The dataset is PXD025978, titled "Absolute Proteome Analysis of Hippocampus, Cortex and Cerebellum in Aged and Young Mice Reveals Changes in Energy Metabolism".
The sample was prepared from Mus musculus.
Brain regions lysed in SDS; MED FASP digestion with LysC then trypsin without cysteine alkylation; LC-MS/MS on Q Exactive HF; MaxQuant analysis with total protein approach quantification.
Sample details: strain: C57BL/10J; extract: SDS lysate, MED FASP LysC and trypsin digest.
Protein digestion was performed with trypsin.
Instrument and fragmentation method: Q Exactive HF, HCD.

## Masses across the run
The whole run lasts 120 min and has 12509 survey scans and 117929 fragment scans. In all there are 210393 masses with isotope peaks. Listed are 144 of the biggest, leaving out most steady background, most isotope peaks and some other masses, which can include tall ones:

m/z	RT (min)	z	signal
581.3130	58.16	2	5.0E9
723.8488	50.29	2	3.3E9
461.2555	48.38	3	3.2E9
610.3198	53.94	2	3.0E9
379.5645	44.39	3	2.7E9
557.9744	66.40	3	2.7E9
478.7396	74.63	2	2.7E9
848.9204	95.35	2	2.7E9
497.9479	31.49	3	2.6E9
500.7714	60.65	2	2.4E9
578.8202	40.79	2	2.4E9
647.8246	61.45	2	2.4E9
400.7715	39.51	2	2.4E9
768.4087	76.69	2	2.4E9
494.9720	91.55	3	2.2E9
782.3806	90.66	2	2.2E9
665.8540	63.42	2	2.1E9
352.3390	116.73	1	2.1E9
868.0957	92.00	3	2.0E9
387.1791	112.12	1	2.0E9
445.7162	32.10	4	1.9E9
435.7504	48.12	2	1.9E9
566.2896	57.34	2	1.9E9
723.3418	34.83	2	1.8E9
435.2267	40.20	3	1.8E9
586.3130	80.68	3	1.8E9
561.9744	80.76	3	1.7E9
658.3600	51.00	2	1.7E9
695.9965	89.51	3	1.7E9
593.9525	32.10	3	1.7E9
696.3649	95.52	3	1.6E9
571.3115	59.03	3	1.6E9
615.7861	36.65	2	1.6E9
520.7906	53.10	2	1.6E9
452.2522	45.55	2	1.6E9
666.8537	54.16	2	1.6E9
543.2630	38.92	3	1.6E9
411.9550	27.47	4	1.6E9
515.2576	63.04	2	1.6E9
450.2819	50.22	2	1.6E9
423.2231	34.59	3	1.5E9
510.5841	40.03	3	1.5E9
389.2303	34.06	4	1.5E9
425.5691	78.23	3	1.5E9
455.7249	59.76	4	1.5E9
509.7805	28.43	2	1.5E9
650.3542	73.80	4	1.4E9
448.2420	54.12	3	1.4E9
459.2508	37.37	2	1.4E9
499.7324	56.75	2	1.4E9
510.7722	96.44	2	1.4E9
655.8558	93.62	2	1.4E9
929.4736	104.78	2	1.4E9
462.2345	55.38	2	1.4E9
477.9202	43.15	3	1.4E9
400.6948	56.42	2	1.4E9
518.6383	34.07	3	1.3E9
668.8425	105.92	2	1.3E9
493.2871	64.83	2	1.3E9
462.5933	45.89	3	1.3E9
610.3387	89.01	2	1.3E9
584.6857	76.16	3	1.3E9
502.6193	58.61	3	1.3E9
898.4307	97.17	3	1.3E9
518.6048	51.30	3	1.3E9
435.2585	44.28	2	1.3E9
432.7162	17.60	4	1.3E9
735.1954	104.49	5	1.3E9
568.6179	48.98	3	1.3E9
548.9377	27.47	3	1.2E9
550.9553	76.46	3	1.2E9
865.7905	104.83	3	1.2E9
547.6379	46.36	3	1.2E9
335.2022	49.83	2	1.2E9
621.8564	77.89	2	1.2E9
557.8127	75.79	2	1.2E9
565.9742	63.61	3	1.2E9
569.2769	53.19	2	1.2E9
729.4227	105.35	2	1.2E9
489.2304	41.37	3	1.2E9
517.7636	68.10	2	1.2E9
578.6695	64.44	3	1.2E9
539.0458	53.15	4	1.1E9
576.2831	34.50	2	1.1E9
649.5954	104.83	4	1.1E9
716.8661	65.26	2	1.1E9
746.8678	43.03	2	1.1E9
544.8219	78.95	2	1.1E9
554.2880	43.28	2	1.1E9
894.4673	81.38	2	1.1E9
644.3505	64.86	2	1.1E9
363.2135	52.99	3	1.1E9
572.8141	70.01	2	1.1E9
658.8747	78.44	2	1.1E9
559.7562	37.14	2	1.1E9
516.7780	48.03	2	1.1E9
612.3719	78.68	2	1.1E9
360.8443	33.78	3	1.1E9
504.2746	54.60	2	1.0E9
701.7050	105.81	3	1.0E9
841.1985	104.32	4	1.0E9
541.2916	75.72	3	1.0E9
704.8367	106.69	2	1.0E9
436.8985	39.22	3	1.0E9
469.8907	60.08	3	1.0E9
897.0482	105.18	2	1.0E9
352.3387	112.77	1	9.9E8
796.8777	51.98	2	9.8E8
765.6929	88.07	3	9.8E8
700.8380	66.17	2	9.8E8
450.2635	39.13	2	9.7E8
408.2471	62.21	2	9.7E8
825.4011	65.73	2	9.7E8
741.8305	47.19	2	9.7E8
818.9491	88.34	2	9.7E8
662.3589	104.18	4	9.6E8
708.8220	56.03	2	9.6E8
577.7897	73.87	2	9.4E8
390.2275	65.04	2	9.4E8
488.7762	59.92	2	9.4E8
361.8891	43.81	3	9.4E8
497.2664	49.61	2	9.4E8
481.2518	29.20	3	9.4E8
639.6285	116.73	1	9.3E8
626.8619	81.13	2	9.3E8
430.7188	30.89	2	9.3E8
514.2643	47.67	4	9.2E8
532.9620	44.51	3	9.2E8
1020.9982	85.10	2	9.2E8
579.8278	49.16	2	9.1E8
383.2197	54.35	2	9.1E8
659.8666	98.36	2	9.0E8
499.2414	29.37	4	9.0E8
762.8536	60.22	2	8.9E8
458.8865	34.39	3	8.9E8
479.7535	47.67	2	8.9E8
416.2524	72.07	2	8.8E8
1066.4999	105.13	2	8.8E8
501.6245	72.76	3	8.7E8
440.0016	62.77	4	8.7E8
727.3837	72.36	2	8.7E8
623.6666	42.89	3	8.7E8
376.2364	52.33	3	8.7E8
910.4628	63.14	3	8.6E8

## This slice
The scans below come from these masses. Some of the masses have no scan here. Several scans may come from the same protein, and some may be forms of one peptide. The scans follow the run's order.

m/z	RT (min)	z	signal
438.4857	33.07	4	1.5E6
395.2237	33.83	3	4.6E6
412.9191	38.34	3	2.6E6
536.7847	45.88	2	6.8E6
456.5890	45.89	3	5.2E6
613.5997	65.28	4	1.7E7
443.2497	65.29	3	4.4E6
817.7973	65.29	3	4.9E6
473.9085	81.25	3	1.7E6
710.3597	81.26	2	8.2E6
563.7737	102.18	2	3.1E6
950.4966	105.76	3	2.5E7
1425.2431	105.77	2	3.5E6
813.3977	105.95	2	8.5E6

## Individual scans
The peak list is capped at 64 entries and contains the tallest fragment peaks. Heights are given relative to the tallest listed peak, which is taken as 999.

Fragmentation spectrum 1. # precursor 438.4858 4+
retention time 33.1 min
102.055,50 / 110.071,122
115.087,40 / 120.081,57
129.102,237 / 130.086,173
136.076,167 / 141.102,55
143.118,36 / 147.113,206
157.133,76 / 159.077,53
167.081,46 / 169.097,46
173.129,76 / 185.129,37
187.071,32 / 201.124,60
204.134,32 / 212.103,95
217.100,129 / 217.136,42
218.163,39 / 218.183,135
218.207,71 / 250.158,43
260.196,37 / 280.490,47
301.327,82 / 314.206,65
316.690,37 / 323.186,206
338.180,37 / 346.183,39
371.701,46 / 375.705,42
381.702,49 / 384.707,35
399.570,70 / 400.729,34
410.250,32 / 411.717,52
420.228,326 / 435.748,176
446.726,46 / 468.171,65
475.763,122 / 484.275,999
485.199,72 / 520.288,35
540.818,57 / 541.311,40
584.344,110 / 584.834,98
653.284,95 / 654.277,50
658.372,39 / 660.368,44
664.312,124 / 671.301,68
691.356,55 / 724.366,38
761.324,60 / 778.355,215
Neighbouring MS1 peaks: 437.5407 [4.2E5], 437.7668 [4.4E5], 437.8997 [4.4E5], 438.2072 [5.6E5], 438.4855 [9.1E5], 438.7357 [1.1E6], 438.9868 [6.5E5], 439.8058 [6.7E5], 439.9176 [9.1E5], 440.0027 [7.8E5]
Interpreted peaks: y1 +K = 147.113 | y5++ = 314.206 | y8++ +AGD = 435.748 | y9++ +P = 484.275 | y9+++ = 323.186 | y10++ +L = 540.818 | b2 +NP = 212.103 | b5 +SEG = 485.199 | b7 +VS = 671.301 | y1-H2O = 129.102 | y1-NH3 = 130.086 | y2-NH3 = 201.124 | y9-NH3++ = 475.763 | b5-NH3 = 468.171 | b7-H2O = 653.284 | b7-NH3 = 654.277 | internal PA-CO = 141.102 | internal EG-CO = 159.077 | internal PA = 169.097 | internal EG = 187.071 | imm(E) = 102.055
Candidates:
#1 NPSEGVSLPAGDRPRAK | high
From: RNA polymerase II-associated protein 3 (Rpap3, Q9D706)

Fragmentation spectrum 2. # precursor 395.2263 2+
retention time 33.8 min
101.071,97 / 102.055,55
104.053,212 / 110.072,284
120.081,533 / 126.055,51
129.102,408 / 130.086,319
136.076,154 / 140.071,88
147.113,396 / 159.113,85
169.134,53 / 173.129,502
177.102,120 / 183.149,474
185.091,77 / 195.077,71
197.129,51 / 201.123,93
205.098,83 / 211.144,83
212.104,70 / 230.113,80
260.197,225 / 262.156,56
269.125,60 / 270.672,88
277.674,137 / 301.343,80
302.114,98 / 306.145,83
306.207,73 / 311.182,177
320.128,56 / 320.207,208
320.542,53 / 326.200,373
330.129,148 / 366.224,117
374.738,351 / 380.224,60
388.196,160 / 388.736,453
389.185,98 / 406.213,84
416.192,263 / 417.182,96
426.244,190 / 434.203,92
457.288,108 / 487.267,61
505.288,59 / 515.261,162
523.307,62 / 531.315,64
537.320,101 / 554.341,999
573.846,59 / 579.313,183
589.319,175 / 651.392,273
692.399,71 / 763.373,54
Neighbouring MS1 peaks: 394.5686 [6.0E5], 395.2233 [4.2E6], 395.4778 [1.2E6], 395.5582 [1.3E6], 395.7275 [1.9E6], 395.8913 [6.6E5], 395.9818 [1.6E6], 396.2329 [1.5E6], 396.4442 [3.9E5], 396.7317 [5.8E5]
Interpreted peaks: y1 +K = 147.113 | y2 +I = 260.197 | y5 +STM = 579.313 | y6 +I = 692.399 | b2 +PI = 211.144 | y1-H2O = 129.102 | y1-NH3 = 130.086 | a2 = 183.149 | imm(M) = 104.053
Candidates:
#1 PISTMIK | very low
#2 PVFGELK | very low
From: L-lactate dehydrogenase A chain (Ldha, P06151), if the peptide is right

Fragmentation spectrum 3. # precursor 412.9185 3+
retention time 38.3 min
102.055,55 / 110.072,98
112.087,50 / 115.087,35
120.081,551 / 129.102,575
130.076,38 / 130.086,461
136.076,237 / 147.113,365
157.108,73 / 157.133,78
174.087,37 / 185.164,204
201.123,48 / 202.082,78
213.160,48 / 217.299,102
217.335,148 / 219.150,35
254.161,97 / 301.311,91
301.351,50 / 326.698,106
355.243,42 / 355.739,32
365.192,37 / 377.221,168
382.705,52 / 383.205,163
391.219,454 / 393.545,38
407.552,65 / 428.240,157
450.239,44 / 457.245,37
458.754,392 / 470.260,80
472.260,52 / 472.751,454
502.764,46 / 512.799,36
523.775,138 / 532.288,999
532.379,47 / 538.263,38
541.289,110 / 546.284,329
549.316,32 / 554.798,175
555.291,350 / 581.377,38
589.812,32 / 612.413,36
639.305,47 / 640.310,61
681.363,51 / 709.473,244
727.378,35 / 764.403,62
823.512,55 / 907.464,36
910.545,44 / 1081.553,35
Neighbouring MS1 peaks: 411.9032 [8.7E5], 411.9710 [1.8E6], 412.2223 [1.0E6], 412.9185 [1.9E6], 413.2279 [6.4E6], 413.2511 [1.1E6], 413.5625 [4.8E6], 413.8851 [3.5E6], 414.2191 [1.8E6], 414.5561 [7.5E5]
Interpreted peaks: y1 +K = 147.113 | y5 = 612.413 | y6 +P = 709.473 | y6++ = 355.243 | y7 +N = 823.512 | y8 +S = 910.545 | y9++ +N = 512.799 | b2 +VL = 213.160 | y1-H2O = 129.102 | y1-NH3 = 130.086 | a2 = 185.164 | imm(R-NH3) = 112.087
Candidates:
#1 VLNSNPPRIVK | high
From: Nucleoporin NDC1 (Ndc1, Q8VCB1)

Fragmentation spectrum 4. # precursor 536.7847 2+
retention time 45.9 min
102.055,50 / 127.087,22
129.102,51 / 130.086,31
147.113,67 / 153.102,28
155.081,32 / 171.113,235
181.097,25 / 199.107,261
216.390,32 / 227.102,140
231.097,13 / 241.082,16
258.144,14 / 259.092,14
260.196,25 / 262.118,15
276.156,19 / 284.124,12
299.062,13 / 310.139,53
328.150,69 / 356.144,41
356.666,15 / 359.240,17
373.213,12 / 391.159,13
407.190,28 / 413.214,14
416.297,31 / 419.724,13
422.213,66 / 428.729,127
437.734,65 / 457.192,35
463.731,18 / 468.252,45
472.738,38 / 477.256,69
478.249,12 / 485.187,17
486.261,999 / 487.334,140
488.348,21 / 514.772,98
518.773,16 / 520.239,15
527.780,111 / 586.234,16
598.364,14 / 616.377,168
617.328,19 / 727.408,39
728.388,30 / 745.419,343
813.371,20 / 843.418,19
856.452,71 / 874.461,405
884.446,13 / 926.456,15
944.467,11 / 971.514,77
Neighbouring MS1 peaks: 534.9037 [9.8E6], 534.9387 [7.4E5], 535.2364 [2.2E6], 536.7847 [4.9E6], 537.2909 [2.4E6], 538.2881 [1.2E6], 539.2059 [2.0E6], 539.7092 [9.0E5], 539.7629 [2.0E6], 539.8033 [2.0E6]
Interpreted peaks: y1 +K = 147.113 | y2 +L = 260.196 | y3 +R = 416.297 | y4 +A = 487.334 | y5 +E = 616.377 | y6 +E = 745.419 | y6++ = 373.213 | y7 +E = 874.461 | y7++ = 437.734 | y8 +P = 971.514 | y8++ = 486.261 | b2 +TP = 199.107 | b3 +E = 328.150 | b4 +E = 457.192 | b5 +E = 586.234 | b7 +AR = 813.371 | b7++ = 407.190 | b8 +L = 926.456 | b8++ = 463.731 | y1-H2O = 129.102 | y1-NH3 = 130.086 | y5-H2O = 598.364 | y6-H2O = 727.408 | y6-NH3 = 728.388 | y7-H2O = 856.452 | y7-H2O++ = 428.729 | y8-H2O++ = 477.256 | b2-H2O = 181.097 | b3-H2O = 310.139 | a2 = 171.113 | prec-H2O++ = 527.780 | internal PE = 227.102 | internal EE-CO = 231.097 | internal EE-H2O = 241.082 | internal EE = 259.092 | internal PEE = 356.144 | internal PEEE = 485.187 | imm(E) = 102.055
Candidates:
#1 TPEEEARLK | high
From: L-lactate dehydrogenase A chain (Ldha, P06151)

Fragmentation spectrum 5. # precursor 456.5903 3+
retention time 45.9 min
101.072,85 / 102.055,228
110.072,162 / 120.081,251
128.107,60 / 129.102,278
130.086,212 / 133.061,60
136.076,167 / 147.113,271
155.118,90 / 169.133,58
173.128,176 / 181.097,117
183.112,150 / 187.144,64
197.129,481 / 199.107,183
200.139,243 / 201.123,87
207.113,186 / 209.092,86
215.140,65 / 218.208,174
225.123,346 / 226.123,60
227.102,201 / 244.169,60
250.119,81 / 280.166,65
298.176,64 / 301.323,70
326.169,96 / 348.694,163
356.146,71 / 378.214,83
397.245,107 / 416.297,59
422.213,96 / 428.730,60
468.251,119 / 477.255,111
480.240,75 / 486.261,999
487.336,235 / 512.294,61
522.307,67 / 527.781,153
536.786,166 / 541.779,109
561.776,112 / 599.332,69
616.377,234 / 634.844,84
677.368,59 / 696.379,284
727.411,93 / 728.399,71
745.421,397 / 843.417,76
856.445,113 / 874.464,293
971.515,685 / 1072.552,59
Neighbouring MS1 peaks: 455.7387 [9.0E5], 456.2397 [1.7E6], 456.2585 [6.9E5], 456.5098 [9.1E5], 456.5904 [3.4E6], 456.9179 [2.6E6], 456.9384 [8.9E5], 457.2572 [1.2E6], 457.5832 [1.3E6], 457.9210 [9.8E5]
Interpreted peaks: -
Candidates: unassigned

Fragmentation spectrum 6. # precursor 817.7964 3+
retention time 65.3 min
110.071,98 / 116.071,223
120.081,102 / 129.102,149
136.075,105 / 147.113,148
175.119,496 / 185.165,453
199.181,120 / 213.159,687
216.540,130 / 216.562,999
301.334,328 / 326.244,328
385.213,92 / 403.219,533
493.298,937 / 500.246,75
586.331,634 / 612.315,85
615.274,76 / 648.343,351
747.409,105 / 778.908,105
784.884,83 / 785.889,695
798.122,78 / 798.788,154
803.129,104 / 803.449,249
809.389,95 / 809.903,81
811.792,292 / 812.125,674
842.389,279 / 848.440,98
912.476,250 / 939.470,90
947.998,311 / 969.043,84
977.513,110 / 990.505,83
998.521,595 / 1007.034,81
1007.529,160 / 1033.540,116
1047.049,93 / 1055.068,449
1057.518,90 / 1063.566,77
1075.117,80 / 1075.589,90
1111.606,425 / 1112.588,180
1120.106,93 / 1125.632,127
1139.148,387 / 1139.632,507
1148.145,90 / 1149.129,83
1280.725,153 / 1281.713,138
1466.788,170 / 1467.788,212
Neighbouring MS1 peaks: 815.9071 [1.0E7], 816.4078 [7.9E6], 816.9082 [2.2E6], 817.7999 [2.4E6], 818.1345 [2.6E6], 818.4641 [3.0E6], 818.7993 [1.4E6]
Interpreted peaks: y1 +R = 175.119 | y8++ = 493.298 | y10++ +GE = 586.331 | y13++ +QQE = 778.908 | y18++ = 1007.034 | y19++ +I = 1063.566 | y20++ +I = 1120.106 | b2 +LV = 213.159 | b3 +I = 326.244 | b12 = 1280.725 | b14 +GE = 1466.788 | b18++ = 969.043 | b20++ +LV = 1075.117 | b21++ +Q = 1139.148 | y3-NH3 = 385.213 | y14-NH3++ = 848.440 | y16-NH3++ = 912.476 | y17-NH3++ = 947.998 | y18-NH3++ = 998.521 | y19-NH3++ = 1055.068 | y20-NH3++ = 1111.606 | a2 = 185.165 | prec-H2O+++ = 811.792 | prec-NH3+++ = 812.125 | y18++ M+1 = 1007.529 | b14 M+1 = 1467.788
Candidates:
#1 LVIITAGARQQEGESRLNLVQR | fairly high
From: L-lactate dehydrogenase A chain (Ldha, P06151)

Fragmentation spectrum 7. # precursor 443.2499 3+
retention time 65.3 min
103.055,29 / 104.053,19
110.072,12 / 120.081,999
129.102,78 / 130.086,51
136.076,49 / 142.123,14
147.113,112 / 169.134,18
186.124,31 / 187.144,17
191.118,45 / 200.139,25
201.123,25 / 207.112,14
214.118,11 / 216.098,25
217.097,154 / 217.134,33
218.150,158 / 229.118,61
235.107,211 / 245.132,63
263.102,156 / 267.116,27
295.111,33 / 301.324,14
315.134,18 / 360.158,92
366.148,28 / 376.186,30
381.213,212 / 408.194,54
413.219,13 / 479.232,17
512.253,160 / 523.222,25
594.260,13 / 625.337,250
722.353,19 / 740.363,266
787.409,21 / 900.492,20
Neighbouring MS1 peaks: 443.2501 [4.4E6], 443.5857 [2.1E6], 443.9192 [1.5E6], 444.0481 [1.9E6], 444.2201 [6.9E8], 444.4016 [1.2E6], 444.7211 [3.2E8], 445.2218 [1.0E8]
Interpreted peaks: y1 +K = 147.113 | y6 = 787.409 | y7 +L = 900.492 | y1-H2O = 129.102 | y1-NH3 = 130.086 | a2 = 187.144 | imm(H) = 110.072 | imm(F) = 120.081
Candidates:
#1 LTNVLFNHLEK | fairly high
From: RNA polymerase II-associated protein 3 (Rpap3, Q9D706)

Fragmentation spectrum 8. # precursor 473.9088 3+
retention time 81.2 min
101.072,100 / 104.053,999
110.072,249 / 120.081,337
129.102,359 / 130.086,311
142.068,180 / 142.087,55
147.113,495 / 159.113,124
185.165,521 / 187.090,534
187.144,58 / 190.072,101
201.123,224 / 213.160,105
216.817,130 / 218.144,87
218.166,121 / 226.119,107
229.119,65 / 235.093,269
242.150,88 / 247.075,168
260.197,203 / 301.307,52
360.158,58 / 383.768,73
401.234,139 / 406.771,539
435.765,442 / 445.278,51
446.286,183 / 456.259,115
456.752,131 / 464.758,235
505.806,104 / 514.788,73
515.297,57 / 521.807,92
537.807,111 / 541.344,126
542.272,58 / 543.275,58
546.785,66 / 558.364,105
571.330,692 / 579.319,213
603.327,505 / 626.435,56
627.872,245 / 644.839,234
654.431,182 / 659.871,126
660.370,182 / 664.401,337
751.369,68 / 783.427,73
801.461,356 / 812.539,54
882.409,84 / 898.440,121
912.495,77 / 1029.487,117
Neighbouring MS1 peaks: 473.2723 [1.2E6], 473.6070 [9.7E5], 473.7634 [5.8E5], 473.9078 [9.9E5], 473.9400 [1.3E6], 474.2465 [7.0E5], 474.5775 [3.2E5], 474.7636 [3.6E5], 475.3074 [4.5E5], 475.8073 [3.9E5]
Interpreted peaks: y1 +K = 147.113 | y2 +L = 260.197 | y6 = 664.401 | y7 +H = 801.461 | y7++ = 401.234 | y9++ +LQ = 521.807 | y10++ +D = 579.319 | y11++ +M = 644.839 | y1-H2O = 129.102 | y1-NH3 = 130.086 | y8-NH3 = 912.495 | y8-H2O++ = 456.259 | y8-NH3++ = 456.752 | a2 = 235.093 | internal MDL = 360.158 | imm(Q) = 101.072 | imm(M) = 104.053 | imm(H) = 110.072 | imm(F) = 120.081
Candidates:
#1 MMDLQHGSLFLK | high
From: L-lactate dehydrogenase A chain (Ldha, P06151)

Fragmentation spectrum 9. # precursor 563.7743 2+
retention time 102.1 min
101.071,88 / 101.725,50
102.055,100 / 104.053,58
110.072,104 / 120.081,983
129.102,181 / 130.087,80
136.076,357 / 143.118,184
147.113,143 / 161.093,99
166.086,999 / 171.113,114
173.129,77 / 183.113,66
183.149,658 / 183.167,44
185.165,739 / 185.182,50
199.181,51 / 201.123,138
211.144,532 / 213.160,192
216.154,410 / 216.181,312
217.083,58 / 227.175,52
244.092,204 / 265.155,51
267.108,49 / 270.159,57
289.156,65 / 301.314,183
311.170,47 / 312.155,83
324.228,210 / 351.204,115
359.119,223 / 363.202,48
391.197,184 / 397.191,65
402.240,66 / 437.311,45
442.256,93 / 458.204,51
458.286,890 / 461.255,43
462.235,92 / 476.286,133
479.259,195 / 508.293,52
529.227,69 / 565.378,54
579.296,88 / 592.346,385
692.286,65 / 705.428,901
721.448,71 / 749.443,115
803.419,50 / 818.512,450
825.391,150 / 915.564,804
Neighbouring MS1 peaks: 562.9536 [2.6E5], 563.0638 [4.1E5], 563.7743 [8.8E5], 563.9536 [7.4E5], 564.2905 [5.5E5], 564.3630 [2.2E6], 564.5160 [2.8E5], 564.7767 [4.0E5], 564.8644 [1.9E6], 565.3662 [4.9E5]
Interpreted peaks: y1 +F = 166.086 | y2 +V = 265.155 | b2 +GL = 171.113 | b4 +YG = 391.197 | a2 = 143.118 | a4 = 363.202 | internal NED = 359.119 | imm(E) = 102.055 | imm(F) = 120.081 | imm(Y) = 136.076
Candidates:
#1 GLYGINEDVF | low
From: L-lactate dehydrogenase A chain (Ldha, P06151), if the peptide is right

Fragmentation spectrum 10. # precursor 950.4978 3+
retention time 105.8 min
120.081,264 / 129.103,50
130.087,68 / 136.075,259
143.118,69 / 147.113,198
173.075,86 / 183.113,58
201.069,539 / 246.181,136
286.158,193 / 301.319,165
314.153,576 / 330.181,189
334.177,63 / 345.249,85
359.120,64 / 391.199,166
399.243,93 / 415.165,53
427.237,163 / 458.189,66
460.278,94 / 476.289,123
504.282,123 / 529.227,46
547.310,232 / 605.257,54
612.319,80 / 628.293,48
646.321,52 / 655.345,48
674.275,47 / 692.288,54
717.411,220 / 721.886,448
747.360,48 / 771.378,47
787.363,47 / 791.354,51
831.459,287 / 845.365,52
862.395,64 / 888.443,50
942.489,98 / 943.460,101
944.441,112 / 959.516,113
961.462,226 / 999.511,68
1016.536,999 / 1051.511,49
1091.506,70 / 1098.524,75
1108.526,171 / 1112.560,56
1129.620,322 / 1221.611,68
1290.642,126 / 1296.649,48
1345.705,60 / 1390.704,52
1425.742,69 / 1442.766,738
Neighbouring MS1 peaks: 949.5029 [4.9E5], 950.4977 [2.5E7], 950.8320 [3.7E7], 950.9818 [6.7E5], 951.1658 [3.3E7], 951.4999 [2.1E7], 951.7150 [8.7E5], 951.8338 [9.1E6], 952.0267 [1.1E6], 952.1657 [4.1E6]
Interpreted peaks: y1 +K = 147.113 | y2 +V = 246.181 | y3 +V = 345.249 | y4 +D = 460.278 | y5 +S = 547.310 | y7 +GI = 717.411 | y8 +N = 831.459 | y9 +Q = 959.516 | y10 +G = 1016.536 | y11 +L = 1129.620 | y13 +CI = 1345.705 | y14 +P = 1442.766 | y14++ = 721.886 | b3 +GLY = 334.177 | b4 +G = 391.199 | b5 +I = 504.282 | b7 +NE = 747.360 | b8 +D = 862.395 | b9 +V = 961.462 | b10 +F = 1108.526 | b11 +L = 1221.611 | y1-H2O = 129.103 | y1-NH3 = 130.087 | y9-NH3 = 942.489 | y10-NH3 = 999.511 | y14-NH3 = 1425.742 | b8-NH3 = 845.365 | b9-H2O = 943.460 | b9-NH3 = 944.441 | b10-NH3 = 1091.506 | b12-H2O = 1290.642 | b13-NH3 = 1390.704 | a2 = 143.118 | a5 = 476.289 | internal PC-CO = 173.075 | internal PC = 201.069 | internal PCI = 314.153 | internal CIL = 330.181 | internal NED = 359.120 | internal PCIL = 427.237 | internal NEDV = 458.189 | internal PCILGQ = 612.319 | imm(F) = 120.081 | imm(Y) = 136.075
Candidates:
#1 GLYGINEDVFLSVPCILGQNGISDVVK | high
From: L-lactate dehydrogenase A chain (Ldha, P06151)

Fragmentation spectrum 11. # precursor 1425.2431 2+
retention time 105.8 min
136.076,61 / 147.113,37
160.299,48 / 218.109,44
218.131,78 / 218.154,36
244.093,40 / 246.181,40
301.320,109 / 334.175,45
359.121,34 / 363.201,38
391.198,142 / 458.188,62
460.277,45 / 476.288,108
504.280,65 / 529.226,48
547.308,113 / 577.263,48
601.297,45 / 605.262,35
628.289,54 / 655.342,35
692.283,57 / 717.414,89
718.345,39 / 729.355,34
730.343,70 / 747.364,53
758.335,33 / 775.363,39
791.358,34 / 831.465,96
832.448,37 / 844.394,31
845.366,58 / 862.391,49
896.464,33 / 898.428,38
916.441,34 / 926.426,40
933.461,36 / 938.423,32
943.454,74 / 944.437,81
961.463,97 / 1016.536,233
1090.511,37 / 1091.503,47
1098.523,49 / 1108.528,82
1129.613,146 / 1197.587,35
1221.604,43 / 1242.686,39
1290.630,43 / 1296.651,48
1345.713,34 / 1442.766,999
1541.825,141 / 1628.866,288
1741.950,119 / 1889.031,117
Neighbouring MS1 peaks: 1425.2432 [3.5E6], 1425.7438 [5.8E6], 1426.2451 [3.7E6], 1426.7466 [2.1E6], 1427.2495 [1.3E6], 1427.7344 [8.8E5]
Same neutral mass as scan 10, at another charge and at about the same time. Shared peaks include scan 10's y4, y5, y7, y8, y10, y11, y13 and y14.
Interpreted peaks: y1 +K = 147.113 | y2 +V = 246.181 | y4 +DV = 460.277 | y5 +S = 547.308 | y7 +GI = 717.414 | y8 +N = 831.465 | y10 +GQ = 1016.536 | y11 +L = 1129.613 | y13 +CI = 1345.713 | y14 +P = 1442.766 | y15 +V = 1541.825 | y16 +S = 1628.866 | y17 +L = 1741.950 | y18 +F = 1889.031 | b3 +GLY = 334.175 | b4 +G = 391.198 | b5 +I = 504.280 | b7 +NE = 747.364 | b8 +D = 862.391 | b9 +V = 961.463 | b10 +F = 1108.528 | b11 +L = 1221.604 | b6-NH3 = 601.297 | b7-H2O = 729.355 | b7-NH3 = 730.343 | b8-NH3 = 845.366 | b9-H2O = 943.454 | b9-NH3 = 944.437 | b10-H2O = 1090.511 | b10-NH3 = 1091.503 | b12-H2O = 1290.630 | a4 = 363.201 | a5 = 476.288 | a9 = 933.461 | internal NE = 244.093 | internal NED = 359.121 | internal NEDV = 458.188 | imm(Y) = 136.076
Candidates:
#1 GLYGINEDVFLSVPCILGQNGISDVVK | high
From: L-lactate dehydrogenase A chain (Ldha, P06151)

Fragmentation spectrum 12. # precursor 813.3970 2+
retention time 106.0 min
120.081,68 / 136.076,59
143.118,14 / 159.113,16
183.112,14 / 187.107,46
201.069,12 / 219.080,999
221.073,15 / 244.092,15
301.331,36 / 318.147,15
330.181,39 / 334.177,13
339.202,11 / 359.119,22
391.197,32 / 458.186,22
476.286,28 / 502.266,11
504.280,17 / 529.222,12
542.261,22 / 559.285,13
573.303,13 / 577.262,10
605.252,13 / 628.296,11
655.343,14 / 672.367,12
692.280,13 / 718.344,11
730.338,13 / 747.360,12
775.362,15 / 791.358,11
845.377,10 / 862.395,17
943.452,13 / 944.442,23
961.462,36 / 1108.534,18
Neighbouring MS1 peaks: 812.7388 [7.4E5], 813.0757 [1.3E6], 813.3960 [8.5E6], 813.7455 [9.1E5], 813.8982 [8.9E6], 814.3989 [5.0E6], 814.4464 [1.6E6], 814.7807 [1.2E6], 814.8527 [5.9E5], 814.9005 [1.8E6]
Relative to scan 10, the neutral mass is about 1223.69 Da lighter. Shared peaks include scan 10's b3, b4, b5, b7, b8, b9 and b10. Moved by the same mass: scan 10's y14 to 219.080 (y2 here).
Interpreted peaks: y2 +PC = 219.080 | y3 +V = 318.147 | b3 +GLY = 334.177 | b4 +G = 391.197 | b5 +I = 504.280 | b7 +NE = 747.360 | b8 +D = 862.395 | b9 +V = 961.462 | b10 +F = 1108.534 | y2-H2O = 201.069 | b7-NH3 = 730.338 | b8-NH3 = 845.377 | b9-H2O = 943.452 | b9-NH3 = 944.442 | a2 = 143.118 | a5 = 476.286 | internal SV-CO = 159.113 | internal SV = 187.107 | internal NE = 244.092 | internal NED = 359.119 | internal NEDV = 458.186 | imm(F) = 120.081 | imm(Y) = 136.076
Candidates:
#1 GLYGINEDVFLSVPC | high
From: L-lactate dehydrogenase A chain (Ldha, P06151)

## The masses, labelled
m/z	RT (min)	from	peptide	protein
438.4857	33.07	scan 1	NPSEGVSLPAGDRPRAK	Rpap3
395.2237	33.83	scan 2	PISTMIK (only a guess)	Ldha, if the peptide is right
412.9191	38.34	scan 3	VLNSNPPRIVK	Ndc1
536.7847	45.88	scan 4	TPEEEARLK	Ldha
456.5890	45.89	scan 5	unknown	-
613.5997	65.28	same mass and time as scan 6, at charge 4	LVIITAGARQQEGESRLNLVQR	Ldha
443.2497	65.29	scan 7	LTNVLFNHLEK	Rpap3
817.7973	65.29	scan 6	LVIITAGARQQEGESRLNLVQR	Ldha
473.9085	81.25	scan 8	MMDLQHGSLFLK	Ldha
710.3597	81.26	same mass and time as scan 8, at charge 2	MMDLQHGSLFLK	Ldha
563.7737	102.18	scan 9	GLYGINEDVF (uncertain)	Ldha, if the peptide is right
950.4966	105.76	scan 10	GLYGINEDVFLSVPCILGQNGISDVVK	Ldha
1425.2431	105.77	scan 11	GLYGINEDVFLSVPCILGQNGISDVVK	Ldha
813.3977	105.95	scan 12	GLYGINEDVFLSVPC	Ldha

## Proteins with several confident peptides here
- Scans 1 and 7: 2 peptides of RNA polymerase II-associated protein 3 (Rpap3, Q9D706). These scans cover residues 474-490 and 633-643 of its 660 residues.
- Scans 4, 6, 8, 10, 11 and 12: 5 peptides of L-lactate dehydrogenase A chain (Ldha, P06151). These scans cover residues 62-73, 91-112, 279-305 and 309-317 of its 332 residues. Scans 2 and 9 may belong here too.